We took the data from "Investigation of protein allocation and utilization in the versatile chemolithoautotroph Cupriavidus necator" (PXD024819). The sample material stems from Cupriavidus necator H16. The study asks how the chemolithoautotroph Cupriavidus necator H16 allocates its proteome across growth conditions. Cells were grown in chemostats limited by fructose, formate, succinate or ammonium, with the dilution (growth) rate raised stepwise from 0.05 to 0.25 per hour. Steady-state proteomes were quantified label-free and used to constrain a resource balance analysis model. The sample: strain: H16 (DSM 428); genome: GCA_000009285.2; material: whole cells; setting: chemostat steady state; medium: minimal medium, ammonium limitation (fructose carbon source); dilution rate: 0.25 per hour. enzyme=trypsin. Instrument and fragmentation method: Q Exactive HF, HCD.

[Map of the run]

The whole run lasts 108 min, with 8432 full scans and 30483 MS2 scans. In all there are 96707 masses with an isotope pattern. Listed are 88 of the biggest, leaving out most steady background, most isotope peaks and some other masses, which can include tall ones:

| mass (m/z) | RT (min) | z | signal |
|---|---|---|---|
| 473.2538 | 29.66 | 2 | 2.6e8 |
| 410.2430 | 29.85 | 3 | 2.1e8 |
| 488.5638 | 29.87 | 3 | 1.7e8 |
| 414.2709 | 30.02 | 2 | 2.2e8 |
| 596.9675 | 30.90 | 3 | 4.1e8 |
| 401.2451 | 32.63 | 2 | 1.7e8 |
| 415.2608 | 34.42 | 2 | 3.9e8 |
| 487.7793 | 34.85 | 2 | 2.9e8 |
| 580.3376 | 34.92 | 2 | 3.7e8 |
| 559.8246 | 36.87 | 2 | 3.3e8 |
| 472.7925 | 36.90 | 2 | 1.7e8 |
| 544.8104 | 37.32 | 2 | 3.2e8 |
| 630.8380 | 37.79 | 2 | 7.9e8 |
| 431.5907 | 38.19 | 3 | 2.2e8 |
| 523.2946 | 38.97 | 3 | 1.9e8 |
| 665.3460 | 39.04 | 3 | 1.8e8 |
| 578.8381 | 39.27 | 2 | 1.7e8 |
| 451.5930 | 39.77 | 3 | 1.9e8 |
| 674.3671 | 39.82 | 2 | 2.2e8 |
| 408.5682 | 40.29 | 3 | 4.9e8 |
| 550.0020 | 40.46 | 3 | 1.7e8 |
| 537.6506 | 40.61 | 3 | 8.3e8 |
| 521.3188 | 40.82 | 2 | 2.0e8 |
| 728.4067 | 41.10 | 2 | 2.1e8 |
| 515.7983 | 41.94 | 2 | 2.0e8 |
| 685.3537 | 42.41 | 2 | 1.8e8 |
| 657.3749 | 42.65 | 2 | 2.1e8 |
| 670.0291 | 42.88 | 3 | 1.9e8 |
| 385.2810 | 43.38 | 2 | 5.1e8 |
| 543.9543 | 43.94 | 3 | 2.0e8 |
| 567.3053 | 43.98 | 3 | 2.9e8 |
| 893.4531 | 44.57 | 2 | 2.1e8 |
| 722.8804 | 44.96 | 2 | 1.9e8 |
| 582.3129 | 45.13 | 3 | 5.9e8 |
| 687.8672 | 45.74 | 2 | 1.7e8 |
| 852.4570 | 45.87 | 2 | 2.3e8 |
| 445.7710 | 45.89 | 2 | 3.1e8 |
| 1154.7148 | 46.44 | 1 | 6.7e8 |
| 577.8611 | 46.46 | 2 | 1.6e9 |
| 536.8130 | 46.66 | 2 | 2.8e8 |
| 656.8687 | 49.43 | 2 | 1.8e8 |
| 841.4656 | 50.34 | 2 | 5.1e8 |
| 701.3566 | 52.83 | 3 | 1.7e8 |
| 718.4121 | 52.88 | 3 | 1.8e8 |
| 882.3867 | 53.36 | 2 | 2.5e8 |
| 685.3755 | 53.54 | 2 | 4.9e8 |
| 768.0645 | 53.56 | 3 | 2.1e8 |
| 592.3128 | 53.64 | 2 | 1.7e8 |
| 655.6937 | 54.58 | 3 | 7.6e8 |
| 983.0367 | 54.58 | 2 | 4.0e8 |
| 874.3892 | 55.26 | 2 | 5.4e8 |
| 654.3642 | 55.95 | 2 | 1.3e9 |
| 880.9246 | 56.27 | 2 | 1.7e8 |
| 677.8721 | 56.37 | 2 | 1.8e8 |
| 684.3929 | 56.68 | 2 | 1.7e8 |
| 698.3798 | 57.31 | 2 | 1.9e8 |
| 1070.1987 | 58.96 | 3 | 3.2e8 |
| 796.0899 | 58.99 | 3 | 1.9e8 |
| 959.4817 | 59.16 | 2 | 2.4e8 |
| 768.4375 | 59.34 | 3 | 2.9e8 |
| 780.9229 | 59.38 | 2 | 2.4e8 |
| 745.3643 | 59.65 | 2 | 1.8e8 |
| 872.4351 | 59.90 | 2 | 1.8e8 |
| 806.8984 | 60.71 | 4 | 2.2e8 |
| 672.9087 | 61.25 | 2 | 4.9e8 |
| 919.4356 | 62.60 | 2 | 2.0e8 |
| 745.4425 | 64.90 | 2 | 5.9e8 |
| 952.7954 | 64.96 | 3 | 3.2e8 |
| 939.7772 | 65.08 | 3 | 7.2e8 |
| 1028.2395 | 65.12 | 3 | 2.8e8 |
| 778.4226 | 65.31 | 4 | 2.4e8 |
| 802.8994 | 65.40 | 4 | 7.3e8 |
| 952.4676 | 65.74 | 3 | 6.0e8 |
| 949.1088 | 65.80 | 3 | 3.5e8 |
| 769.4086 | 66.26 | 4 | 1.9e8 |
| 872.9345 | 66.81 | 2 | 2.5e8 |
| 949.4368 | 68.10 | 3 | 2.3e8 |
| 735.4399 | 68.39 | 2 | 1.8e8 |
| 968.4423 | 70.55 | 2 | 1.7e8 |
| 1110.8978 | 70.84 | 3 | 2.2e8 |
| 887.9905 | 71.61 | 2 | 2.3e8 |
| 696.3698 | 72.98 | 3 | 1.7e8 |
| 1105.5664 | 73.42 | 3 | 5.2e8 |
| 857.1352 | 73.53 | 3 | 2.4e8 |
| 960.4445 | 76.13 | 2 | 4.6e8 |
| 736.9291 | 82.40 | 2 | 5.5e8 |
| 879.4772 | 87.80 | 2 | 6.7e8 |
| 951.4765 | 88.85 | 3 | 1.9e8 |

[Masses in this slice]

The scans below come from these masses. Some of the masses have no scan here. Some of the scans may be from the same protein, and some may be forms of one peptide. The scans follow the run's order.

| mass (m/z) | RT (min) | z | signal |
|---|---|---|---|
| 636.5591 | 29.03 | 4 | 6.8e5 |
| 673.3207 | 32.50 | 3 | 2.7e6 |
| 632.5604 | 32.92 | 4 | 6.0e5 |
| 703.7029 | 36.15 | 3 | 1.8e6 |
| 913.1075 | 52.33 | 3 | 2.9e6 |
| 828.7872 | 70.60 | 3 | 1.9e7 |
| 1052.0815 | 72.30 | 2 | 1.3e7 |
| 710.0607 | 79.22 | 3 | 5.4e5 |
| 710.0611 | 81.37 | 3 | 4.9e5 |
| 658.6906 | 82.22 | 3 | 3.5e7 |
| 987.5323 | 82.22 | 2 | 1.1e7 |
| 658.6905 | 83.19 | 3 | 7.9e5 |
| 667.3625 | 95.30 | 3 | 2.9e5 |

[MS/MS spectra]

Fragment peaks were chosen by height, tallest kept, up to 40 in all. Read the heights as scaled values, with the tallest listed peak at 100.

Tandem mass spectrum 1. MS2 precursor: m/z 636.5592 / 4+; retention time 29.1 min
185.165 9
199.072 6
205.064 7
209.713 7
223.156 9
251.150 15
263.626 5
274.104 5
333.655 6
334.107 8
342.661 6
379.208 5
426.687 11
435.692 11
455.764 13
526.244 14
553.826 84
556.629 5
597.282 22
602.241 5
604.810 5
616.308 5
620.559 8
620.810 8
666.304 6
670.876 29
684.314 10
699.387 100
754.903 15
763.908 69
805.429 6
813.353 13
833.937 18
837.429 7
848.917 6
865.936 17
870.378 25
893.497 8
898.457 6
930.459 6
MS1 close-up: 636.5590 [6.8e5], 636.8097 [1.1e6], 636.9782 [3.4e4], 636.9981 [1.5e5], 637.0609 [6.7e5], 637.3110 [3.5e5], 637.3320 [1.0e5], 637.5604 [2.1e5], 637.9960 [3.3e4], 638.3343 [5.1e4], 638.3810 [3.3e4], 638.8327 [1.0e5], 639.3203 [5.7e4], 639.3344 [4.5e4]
Matches:
- HLAGM(+15.99)ASEGM(+15.99)EGAYPVPLRSPQGR: confident
Protein: fructose-bisphosphatase (PHG027, Q7WXT9)
Ion assignments:
internal GM(+15.99): 205.064
a(2): 223.156
b(2): 251.150
b(5)++: 263.626
internal SEG: 274.104
b(7)-H2O++: 333.655
internal EGM(+15.99): 334.107
b(7)++: 342.661
b(4): 379.208
b(9)-H2O++: 426.687
b(9)++: 435.692
y(8)++: 455.764
b(5): 526.244
y(10)++: 553.826
b(6): 597.282
b(12)++: 602.241
prec-CH4SO++++: 620.559
prec-CH4SO++++ isotope: 620.810
b(7)-H2O: 666.304
y(12)++: 670.876
b(7): 684.314
y(13)++: 699.387
y(14)-H2O++: 754.903
y(14)++: 763.908
y(15)-CH4SO++: 805.429
b(8): 813.353
y(16)-CH4SO++: 833.937
y(15)++: 837.429
y(16)++: 865.936
b(9): 870.378
y(8)-NH3: 893.497
y(17)-CH4SO++: 898.457
y(17)++: 930.459

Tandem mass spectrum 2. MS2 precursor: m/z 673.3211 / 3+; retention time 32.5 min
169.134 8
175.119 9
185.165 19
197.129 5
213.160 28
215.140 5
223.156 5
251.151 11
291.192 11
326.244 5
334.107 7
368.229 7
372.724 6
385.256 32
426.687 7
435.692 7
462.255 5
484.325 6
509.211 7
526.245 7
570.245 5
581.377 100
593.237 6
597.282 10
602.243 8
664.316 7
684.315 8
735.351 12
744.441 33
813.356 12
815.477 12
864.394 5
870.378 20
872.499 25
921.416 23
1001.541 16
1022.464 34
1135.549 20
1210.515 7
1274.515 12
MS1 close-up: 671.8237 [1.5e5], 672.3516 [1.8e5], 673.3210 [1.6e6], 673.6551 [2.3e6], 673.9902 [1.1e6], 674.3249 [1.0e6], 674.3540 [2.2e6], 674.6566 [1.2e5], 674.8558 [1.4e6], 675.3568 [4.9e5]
Against scan 1, the neutral mass is about 525.27 Da lighter. Recurring here: that scan's b(2), b(5), b(6), b(7), b(8), b(9), b(9)++ and b(12)++. Moved by the same mass, divided by the ion's charge: scan 1's y(10)++ to 291.192 (y(5)++ here).
Matches:
- HLAGM(+15.99)ASEGM(+15.99)EGAYPVPLR: confident
Protein: fructose-bisphosphatase (PHG027, Q7WXT9)
Ion assignments:
internal PV-CO: 169.134
y(1): 175.119
internal PV: 197.129
a(2): 223.156
b(2): 251.151
y(5)++: 291.192
internal EGM(+15.99): 334.107
y(3)-NH3: 368.229
y(6)++: 372.724
y(3): 385.256
b(9)-H2O++: 426.687
b(9)++: 435.692
y(4): 484.325
b(10)++: 509.211
b(5): 526.245
y(5): 581.377
b(12)-H2O++: 593.237
b(6): 597.282
b(12)++: 602.243
b(7): 684.315
y(6): 744.441
b(8): 813.356
y(7): 815.477
b(9): 870.378
y(8): 872.499
y(9): 1001.541
b(13)-CH4SO: 1210.515
b(13): 1274.515

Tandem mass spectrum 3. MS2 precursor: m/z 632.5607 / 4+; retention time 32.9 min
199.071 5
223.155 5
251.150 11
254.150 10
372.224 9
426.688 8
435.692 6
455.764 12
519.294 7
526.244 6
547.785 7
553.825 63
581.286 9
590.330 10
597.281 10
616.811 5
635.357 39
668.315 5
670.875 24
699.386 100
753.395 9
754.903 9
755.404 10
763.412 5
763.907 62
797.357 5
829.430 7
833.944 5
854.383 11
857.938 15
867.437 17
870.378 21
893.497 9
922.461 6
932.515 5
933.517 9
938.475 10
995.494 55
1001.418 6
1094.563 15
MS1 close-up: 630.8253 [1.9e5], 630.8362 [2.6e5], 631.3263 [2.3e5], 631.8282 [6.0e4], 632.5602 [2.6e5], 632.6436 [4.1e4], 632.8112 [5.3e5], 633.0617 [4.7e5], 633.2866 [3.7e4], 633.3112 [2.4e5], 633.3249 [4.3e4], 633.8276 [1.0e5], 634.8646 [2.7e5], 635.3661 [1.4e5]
Compared with scan 1, this peptide measures about 15.99 Da lighter. Shared peaks include scan 1's b(6), b(9), b(9)++, y(8)++, y(10)++, y(12)++, y(13)++ and y(14)++. Moved by the same mass, divided by the ion's charge: that scan's y(15)++ to 829.430, y(16)++ to 857.938, y(17)++ to 922.461.
Matches:
- HLAGM(+15.99)ASEGMEGAYPVPLRSPQGR: confident
Protein: fructose-bisphosphatase (PHG027, Q7WXT9)
Ion assignments:
a(2): 223.155
b(2): 251.150
b(9)-H2O++: 426.688
b(9)++: 435.692
y(8)++: 455.764
b(5): 526.244
y(10)++: 553.825
b(6): 597.281
y(11)++: 635.357
y(12)++: 670.875
y(13)++: 699.386
y(14)-H2O++: 754.903
y(14)-H2O++ isotope: 755.404
y(14)++: 763.907
y(15)++: 829.430
y(16)++: 857.938
b(9): 870.378
y(8)-NH3: 893.497
y(17)++: 922.461
b(10): 1001.418

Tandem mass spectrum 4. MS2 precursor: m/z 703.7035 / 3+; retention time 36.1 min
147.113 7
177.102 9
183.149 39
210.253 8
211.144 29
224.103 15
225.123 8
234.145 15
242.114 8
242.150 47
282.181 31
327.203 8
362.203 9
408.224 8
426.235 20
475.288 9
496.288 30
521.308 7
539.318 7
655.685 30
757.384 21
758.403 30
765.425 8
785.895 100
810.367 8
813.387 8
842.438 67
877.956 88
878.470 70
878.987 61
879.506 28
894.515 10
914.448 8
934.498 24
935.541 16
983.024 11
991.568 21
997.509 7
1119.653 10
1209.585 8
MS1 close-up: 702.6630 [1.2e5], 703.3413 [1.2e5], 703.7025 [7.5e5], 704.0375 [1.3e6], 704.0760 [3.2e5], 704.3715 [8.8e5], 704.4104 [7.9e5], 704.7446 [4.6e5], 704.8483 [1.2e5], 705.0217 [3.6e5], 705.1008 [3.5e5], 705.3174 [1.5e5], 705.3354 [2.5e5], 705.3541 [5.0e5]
Matches:
- GSPLALGGEAAGRDVPGEIQSK: confident
Protein: fructose-bisphosphatase (PHG027, Q7WXT9)
Ion assignments:
y(1): 147.113
internal PL-CO: 183.149
internal PL: 211.144
b(3)-H2O: 224.103
y(2): 234.145
b(3): 242.114
internal IQ: 242.150
internal PLA: 282.181
y(3): 362.203
b(5)-H2O: 408.224
b(5): 426.235
y(4): 475.288
b(6)-H2O: 521.308
b(6): 539.318
y(20)+++: 655.685
y(15)++: 757.384
y(7): 758.403
y(16)++: 785.895
y(17)++: 842.438
y(18)++: 877.956
y(19)++: 934.498
y(20)++: 983.024

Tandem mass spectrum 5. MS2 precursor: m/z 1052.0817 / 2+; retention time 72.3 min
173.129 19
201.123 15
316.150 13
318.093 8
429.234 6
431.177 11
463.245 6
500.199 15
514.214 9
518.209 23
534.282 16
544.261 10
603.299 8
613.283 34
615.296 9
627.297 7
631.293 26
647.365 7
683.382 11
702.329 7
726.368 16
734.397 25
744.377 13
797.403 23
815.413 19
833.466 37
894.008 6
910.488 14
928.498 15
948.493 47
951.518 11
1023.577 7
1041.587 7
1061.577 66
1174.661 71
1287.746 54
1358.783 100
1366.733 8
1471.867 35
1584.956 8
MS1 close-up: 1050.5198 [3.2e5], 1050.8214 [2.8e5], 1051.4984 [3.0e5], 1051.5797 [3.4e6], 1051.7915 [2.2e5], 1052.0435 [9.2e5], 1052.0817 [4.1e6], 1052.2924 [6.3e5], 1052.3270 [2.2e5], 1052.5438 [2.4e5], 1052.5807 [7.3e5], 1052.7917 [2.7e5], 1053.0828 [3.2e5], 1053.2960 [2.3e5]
Matches:
- TVDSDLIALLLDVSIAC(+57.02)RK selected as M+1: confident
Protein: fructose-bisphosphatase (PHG027, Q7WXT9)
Ion assignments:
a(2): 173.129
b(2): 201.123
b(3): 316.150
internal DSD: 318.093
internal SDLI: 429.234
internal DSDL: 431.177
y(3): 463.245
b(5)-H2O: 500.199
b(5): 518.209
y(4): 534.282
a(6): 603.299
b(6)-H2O: 613.283
b(6): 631.293
y(5): 647.365
b(7)-H2O: 726.368
y(6): 734.397
b(7): 744.377
b(8)-H2O: 797.403
b(8): 815.413
y(7): 833.466
y(16)++: 894.008
b(9)-H2O: 910.488
b(9): 928.498
y(8): 948.493
y(17)++: 951.518
b(10)-H2O: 1023.577
b(10): 1041.587
y(9): 1061.577
y(10): 1174.661
y(11): 1287.746
y(12): 1358.783
y(13): 1471.867
y(14): 1584.956

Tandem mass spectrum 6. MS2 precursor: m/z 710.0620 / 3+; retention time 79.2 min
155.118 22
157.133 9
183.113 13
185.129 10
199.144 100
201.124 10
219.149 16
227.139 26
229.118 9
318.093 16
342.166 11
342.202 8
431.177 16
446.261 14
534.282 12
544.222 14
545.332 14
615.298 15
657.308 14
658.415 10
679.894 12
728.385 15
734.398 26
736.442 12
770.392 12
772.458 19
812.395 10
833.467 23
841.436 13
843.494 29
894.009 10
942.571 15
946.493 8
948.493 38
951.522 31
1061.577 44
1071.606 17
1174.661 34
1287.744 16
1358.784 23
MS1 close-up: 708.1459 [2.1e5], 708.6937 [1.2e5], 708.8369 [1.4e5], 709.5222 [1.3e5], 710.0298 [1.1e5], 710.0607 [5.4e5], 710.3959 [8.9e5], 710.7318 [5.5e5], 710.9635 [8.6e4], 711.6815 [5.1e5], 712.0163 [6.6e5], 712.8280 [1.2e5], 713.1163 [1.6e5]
Matches:
- (+26.02)-TVDSDLIALLLDVSIAC(+57.02)RK: probable
Protein: fructose-bisphosphatase (PHG027, Q7WXT9)
Ion assignments:
internal IA-CO: 157.133
internal SI-H2O: 183.113
internal IA: 185.129
a(2): 199.144
internal SI: 201.124
b(2): 227.139
internal DL: 229.118
internal DSD: 318.093
b(3): 342.166
internal DLI: 342.202
internal DSDL: 431.177
y(4): 534.282
b(5): 544.222
b(6): 657.308
y(12)++: 679.894
y(6): 734.398
y(13)++: 736.442
b(7): 770.392
y(7): 833.467
b(8): 841.436
y(16)++: 894.009
y(8): 948.493
y(17)++: 951.522
y(9): 1061.577
y(10): 1174.661
y(11): 1287.744
y(12): 1358.784

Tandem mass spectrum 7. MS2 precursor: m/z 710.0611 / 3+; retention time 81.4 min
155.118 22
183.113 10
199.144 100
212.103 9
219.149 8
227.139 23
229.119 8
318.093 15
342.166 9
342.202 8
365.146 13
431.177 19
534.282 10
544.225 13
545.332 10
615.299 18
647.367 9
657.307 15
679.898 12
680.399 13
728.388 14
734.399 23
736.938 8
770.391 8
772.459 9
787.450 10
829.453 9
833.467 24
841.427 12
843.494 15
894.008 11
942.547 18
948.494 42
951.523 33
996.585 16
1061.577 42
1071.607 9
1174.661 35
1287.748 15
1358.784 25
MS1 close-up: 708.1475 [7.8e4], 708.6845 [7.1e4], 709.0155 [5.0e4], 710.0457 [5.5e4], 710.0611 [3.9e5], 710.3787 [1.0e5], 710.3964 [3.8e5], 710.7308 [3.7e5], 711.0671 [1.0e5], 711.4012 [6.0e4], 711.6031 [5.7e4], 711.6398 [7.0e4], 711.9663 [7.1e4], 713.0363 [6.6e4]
The same precursor as scan 6, but 2 min later. Recurring here: that scan's y(8), y(9), y(10), y(11), y(12), y(12)++, y(16)++ and y(17)++.
Matches:
- (+26.02)-TVDSDLIALLLDVSIAC(+57.02)RK: probable
Protein: fructose-bisphosphatase (PHG027, Q7WXT9)
Ion assignments:
a(2): 199.144
b(2): 227.139
internal DL: 229.119
internal DSD: 318.093
b(3): 342.166
internal DLI: 342.202
internal DSDL: 431.177
y(4): 534.282
b(5): 544.225
y(5): 647.367
b(6): 657.307
y(12)++: 679.898
y(12)++ isotope: 680.399
y(6): 734.399
b(7): 770.391
y(7): 833.467
b(8): 841.427
y(16)++: 894.008
y(8): 948.494
y(17)++: 951.523
y(9): 1061.577
y(10): 1174.661
y(11): 1287.748
y(12): 1358.784

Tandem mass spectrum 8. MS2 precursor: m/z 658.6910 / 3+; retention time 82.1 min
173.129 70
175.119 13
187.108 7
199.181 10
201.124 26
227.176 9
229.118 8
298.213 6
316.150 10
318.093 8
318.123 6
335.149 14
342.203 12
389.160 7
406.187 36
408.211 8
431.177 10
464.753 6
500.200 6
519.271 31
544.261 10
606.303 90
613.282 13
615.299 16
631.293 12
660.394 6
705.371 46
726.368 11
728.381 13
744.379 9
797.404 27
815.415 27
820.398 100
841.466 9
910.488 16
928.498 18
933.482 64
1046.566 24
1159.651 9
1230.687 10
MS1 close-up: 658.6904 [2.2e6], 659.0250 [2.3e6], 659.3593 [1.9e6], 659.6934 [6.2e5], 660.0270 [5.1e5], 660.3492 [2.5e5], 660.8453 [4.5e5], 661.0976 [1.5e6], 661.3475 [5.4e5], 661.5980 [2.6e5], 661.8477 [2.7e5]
Matches:
- TVDSDLIALLLDVSIAC(+57.02)R: confident
Protein: fructose-bisphosphatase (PHG027, Q7WXT9)
Ion assignments:
a(2): 173.129
y(1): 175.119
internal VS: 187.108
internal LI-CO: 199.181
b(2): 201.124
internal LI: 227.176
internal DL: 229.118
internal LIA: 298.213
b(3): 316.150
internal DSD: 318.093
y(2)-NH3: 318.123
y(2): 335.149
internal DLI: 342.203
y(3)-NH3: 389.160
y(3): 406.187
internal DSDL: 431.177
b(5)-H2O: 500.200
y(4): 519.271
y(5): 606.303
b(6)-H2O: 613.282
b(6): 631.293
y(6): 705.371
b(7)-H2O: 726.368
b(7): 744.379
b(8)-H2O: 797.404
b(8): 815.415
y(7): 820.398
b(9)-H2O: 910.488
b(9): 928.498
y(8): 933.482
y(9): 1046.566
y(10): 1159.651
y(11): 1230.687

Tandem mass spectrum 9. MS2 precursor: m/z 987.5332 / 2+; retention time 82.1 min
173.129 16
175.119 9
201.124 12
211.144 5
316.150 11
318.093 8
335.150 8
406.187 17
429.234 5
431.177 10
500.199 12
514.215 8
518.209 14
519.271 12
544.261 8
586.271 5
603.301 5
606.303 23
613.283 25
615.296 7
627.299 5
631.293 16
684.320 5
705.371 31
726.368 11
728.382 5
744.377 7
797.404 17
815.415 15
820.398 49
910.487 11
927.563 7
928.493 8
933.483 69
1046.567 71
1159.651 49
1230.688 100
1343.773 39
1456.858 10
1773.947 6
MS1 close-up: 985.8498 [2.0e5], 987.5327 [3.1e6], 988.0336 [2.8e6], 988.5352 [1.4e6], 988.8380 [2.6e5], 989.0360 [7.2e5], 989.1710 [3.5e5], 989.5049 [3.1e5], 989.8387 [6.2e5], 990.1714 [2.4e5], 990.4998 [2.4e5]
Same neutral mass as scan 8, in a different charge state and at about the same time. Shared peaks include scan 8's y(4), y(5), y(6), y(7), y(8), y(9), y(10) and y(11).
Matches:
- TVDSDLIALLLDVSIAC(+57.02)R: confident
Protein: fructose-bisphosphatase (PHG027, Q7WXT9)
Ion assignments:
a(2): 173.129
y(1): 175.119
b(2): 201.124
b(3): 316.150
internal DSD: 318.093
y(2): 335.150
y(3): 406.187
internal SDLI: 429.234
internal DSDL: 431.177
b(5)-H2O: 500.199
b(5): 518.209
y(4): 519.271
a(6): 603.301
y(5): 606.303
b(6)-H2O: 613.283
b(6): 631.293
y(6): 705.371
b(7)-H2O: 726.368
b(7): 744.377
b(8)-H2O: 797.404
b(8): 815.415
y(7): 820.398
b(9)-H2O: 910.487
b(9): 928.493
y(8): 933.483
y(9): 1046.567
y(10): 1159.651
y(11): 1230.688
y(12): 1343.773
y(13): 1456.858
y(16): 1773.947

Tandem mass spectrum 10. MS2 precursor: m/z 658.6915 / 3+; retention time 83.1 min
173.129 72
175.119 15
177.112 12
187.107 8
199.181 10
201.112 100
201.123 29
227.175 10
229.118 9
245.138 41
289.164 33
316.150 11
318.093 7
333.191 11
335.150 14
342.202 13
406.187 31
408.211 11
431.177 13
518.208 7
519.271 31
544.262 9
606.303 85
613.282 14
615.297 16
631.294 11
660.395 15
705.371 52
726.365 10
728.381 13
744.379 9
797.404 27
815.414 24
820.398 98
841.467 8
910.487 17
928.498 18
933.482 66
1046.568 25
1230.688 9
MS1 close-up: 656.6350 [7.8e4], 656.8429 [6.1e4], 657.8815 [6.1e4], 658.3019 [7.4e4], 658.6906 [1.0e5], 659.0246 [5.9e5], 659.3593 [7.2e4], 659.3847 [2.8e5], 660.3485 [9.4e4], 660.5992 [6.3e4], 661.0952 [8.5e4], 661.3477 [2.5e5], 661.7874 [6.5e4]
Same neutral mass as scan 9, in a different charge state. Shared peaks include scan 9's y(3), y(4), y(5), y(6), y(7), y(8), y(9) and y(11).
Matches:
- TVDSDLIALLLDVSIAC(+57.02)R: confident
Protein: fructose-bisphosphatase (PHG027, Q7WXT9)
Ion assignments:
a(2): 173.129
y(1): 175.119
internal VS: 187.107
internal LI-CO: 199.181
b(2): 201.123
internal LI: 227.175
internal DL: 229.118
b(3): 316.150
internal DSD: 318.093
y(2): 335.150
internal DLI: 342.202
y(3): 406.187
internal DSDL: 431.177
b(5): 518.208
y(4): 519.271
y(5): 606.303
b(6)-H2O: 613.282
b(6): 631.294
y(6): 705.371
b(7)-H2O: 726.365
b(7): 744.379
b(8)-H2O: 797.404
b(8): 815.414
y(7): 820.398
b(9)-H2O: 910.487
b(9): 928.498
y(8): 933.482
y(9): 1046.568
y(11): 1230.688

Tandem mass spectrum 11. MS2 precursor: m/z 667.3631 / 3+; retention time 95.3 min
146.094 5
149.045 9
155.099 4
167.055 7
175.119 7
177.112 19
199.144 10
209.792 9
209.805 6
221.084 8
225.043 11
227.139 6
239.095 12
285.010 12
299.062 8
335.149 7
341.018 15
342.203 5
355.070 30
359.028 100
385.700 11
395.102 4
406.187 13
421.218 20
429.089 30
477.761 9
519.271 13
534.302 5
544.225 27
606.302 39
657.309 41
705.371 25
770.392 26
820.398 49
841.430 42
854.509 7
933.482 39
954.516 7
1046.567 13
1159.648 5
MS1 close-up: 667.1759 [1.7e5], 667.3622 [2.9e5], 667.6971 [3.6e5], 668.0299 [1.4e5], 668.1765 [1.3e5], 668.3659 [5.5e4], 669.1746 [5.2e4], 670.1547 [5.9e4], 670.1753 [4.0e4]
Compared with scan 10, the neutral mass is about 26.01 Da heavier. Recurring here: that scan's y(2), y(3), y(4), y(5), y(6), y(7), y(8) and y(9). Moved by the same mass: scan 10's b(2) to 227.139, b(5) to 544.225, b(6) to 657.309, b(7) to 770.392, b(8) to 841.430.
Matches:
- (+26.02)-TVDSDLIALLLDVSIAC(+57.02)R: likely
Protein: fructose-bisphosphatase (PHG027, Q7WXT9), if the peptide is right
Ion assignments:
y(1): 175.119
a(2): 199.144
b(2): 227.139
y(2): 335.149
internal DLI: 342.203
y(3): 406.187
y(4): 519.271
b(5): 544.225
y(5): 606.302
b(6): 657.309
y(6): 705.371
b(7): 770.392
y(7): 820.398
b(8): 841.430
y(8): 933.482
b(9): 954.516
y(9): 1046.567
y(10): 1159.648

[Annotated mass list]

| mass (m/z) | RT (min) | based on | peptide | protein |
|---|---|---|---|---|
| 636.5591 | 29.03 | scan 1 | HLAGM(+15.99)ASEGM(+15.99)EGAYPVPLRSPQGR | PHG027 |
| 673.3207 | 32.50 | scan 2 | HLAGM(+15.99)ASEGM(+15.99)EGAYPVPLR | PHG027 |
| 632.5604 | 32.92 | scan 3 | HLAGM(+15.99)ASEGMEGAYPVPLRSPQGR | PHG027 |
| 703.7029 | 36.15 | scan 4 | GSPLALGGEAAGRDVPGEIQSK | PHG027 |
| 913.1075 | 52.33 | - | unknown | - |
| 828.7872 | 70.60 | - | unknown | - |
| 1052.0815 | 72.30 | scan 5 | TVDSDLIALLLDVSIAC(+57.02)RK selected as M+1 | PHG027 |
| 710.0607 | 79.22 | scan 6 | (+26.02)-TVDSDLIALLLDVSIAC(+57.02)RK | PHG027 |
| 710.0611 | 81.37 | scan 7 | (+26.02)-TVDSDLIALLLDVSIAC(+57.02)RK | PHG027 |
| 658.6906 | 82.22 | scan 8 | TVDSDLIALLLDVSIAC(+57.02)R | PHG027 |
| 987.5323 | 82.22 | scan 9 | TVDSDLIALLLDVSIAC(+57.02)R | PHG027 |
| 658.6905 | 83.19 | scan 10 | TVDSDLIALLLDVSIAC(+57.02)R | PHG027 |
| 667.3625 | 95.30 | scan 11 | (+26.02)-TVDSDLIALLLDVSIAC(+57.02)R (uncertain) | PHG027, if the peptide is right |

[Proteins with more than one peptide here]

- Scans 1, 2, 3, 4, 5, 6, 7, 8, 9 and 10: 5 peptides of fructose-bisphosphatase (PHG027, Q7WXT9). These scans cover residues 23-41, 49-70 and 88-111 of its 221 residues. Scan 11 may belong here too.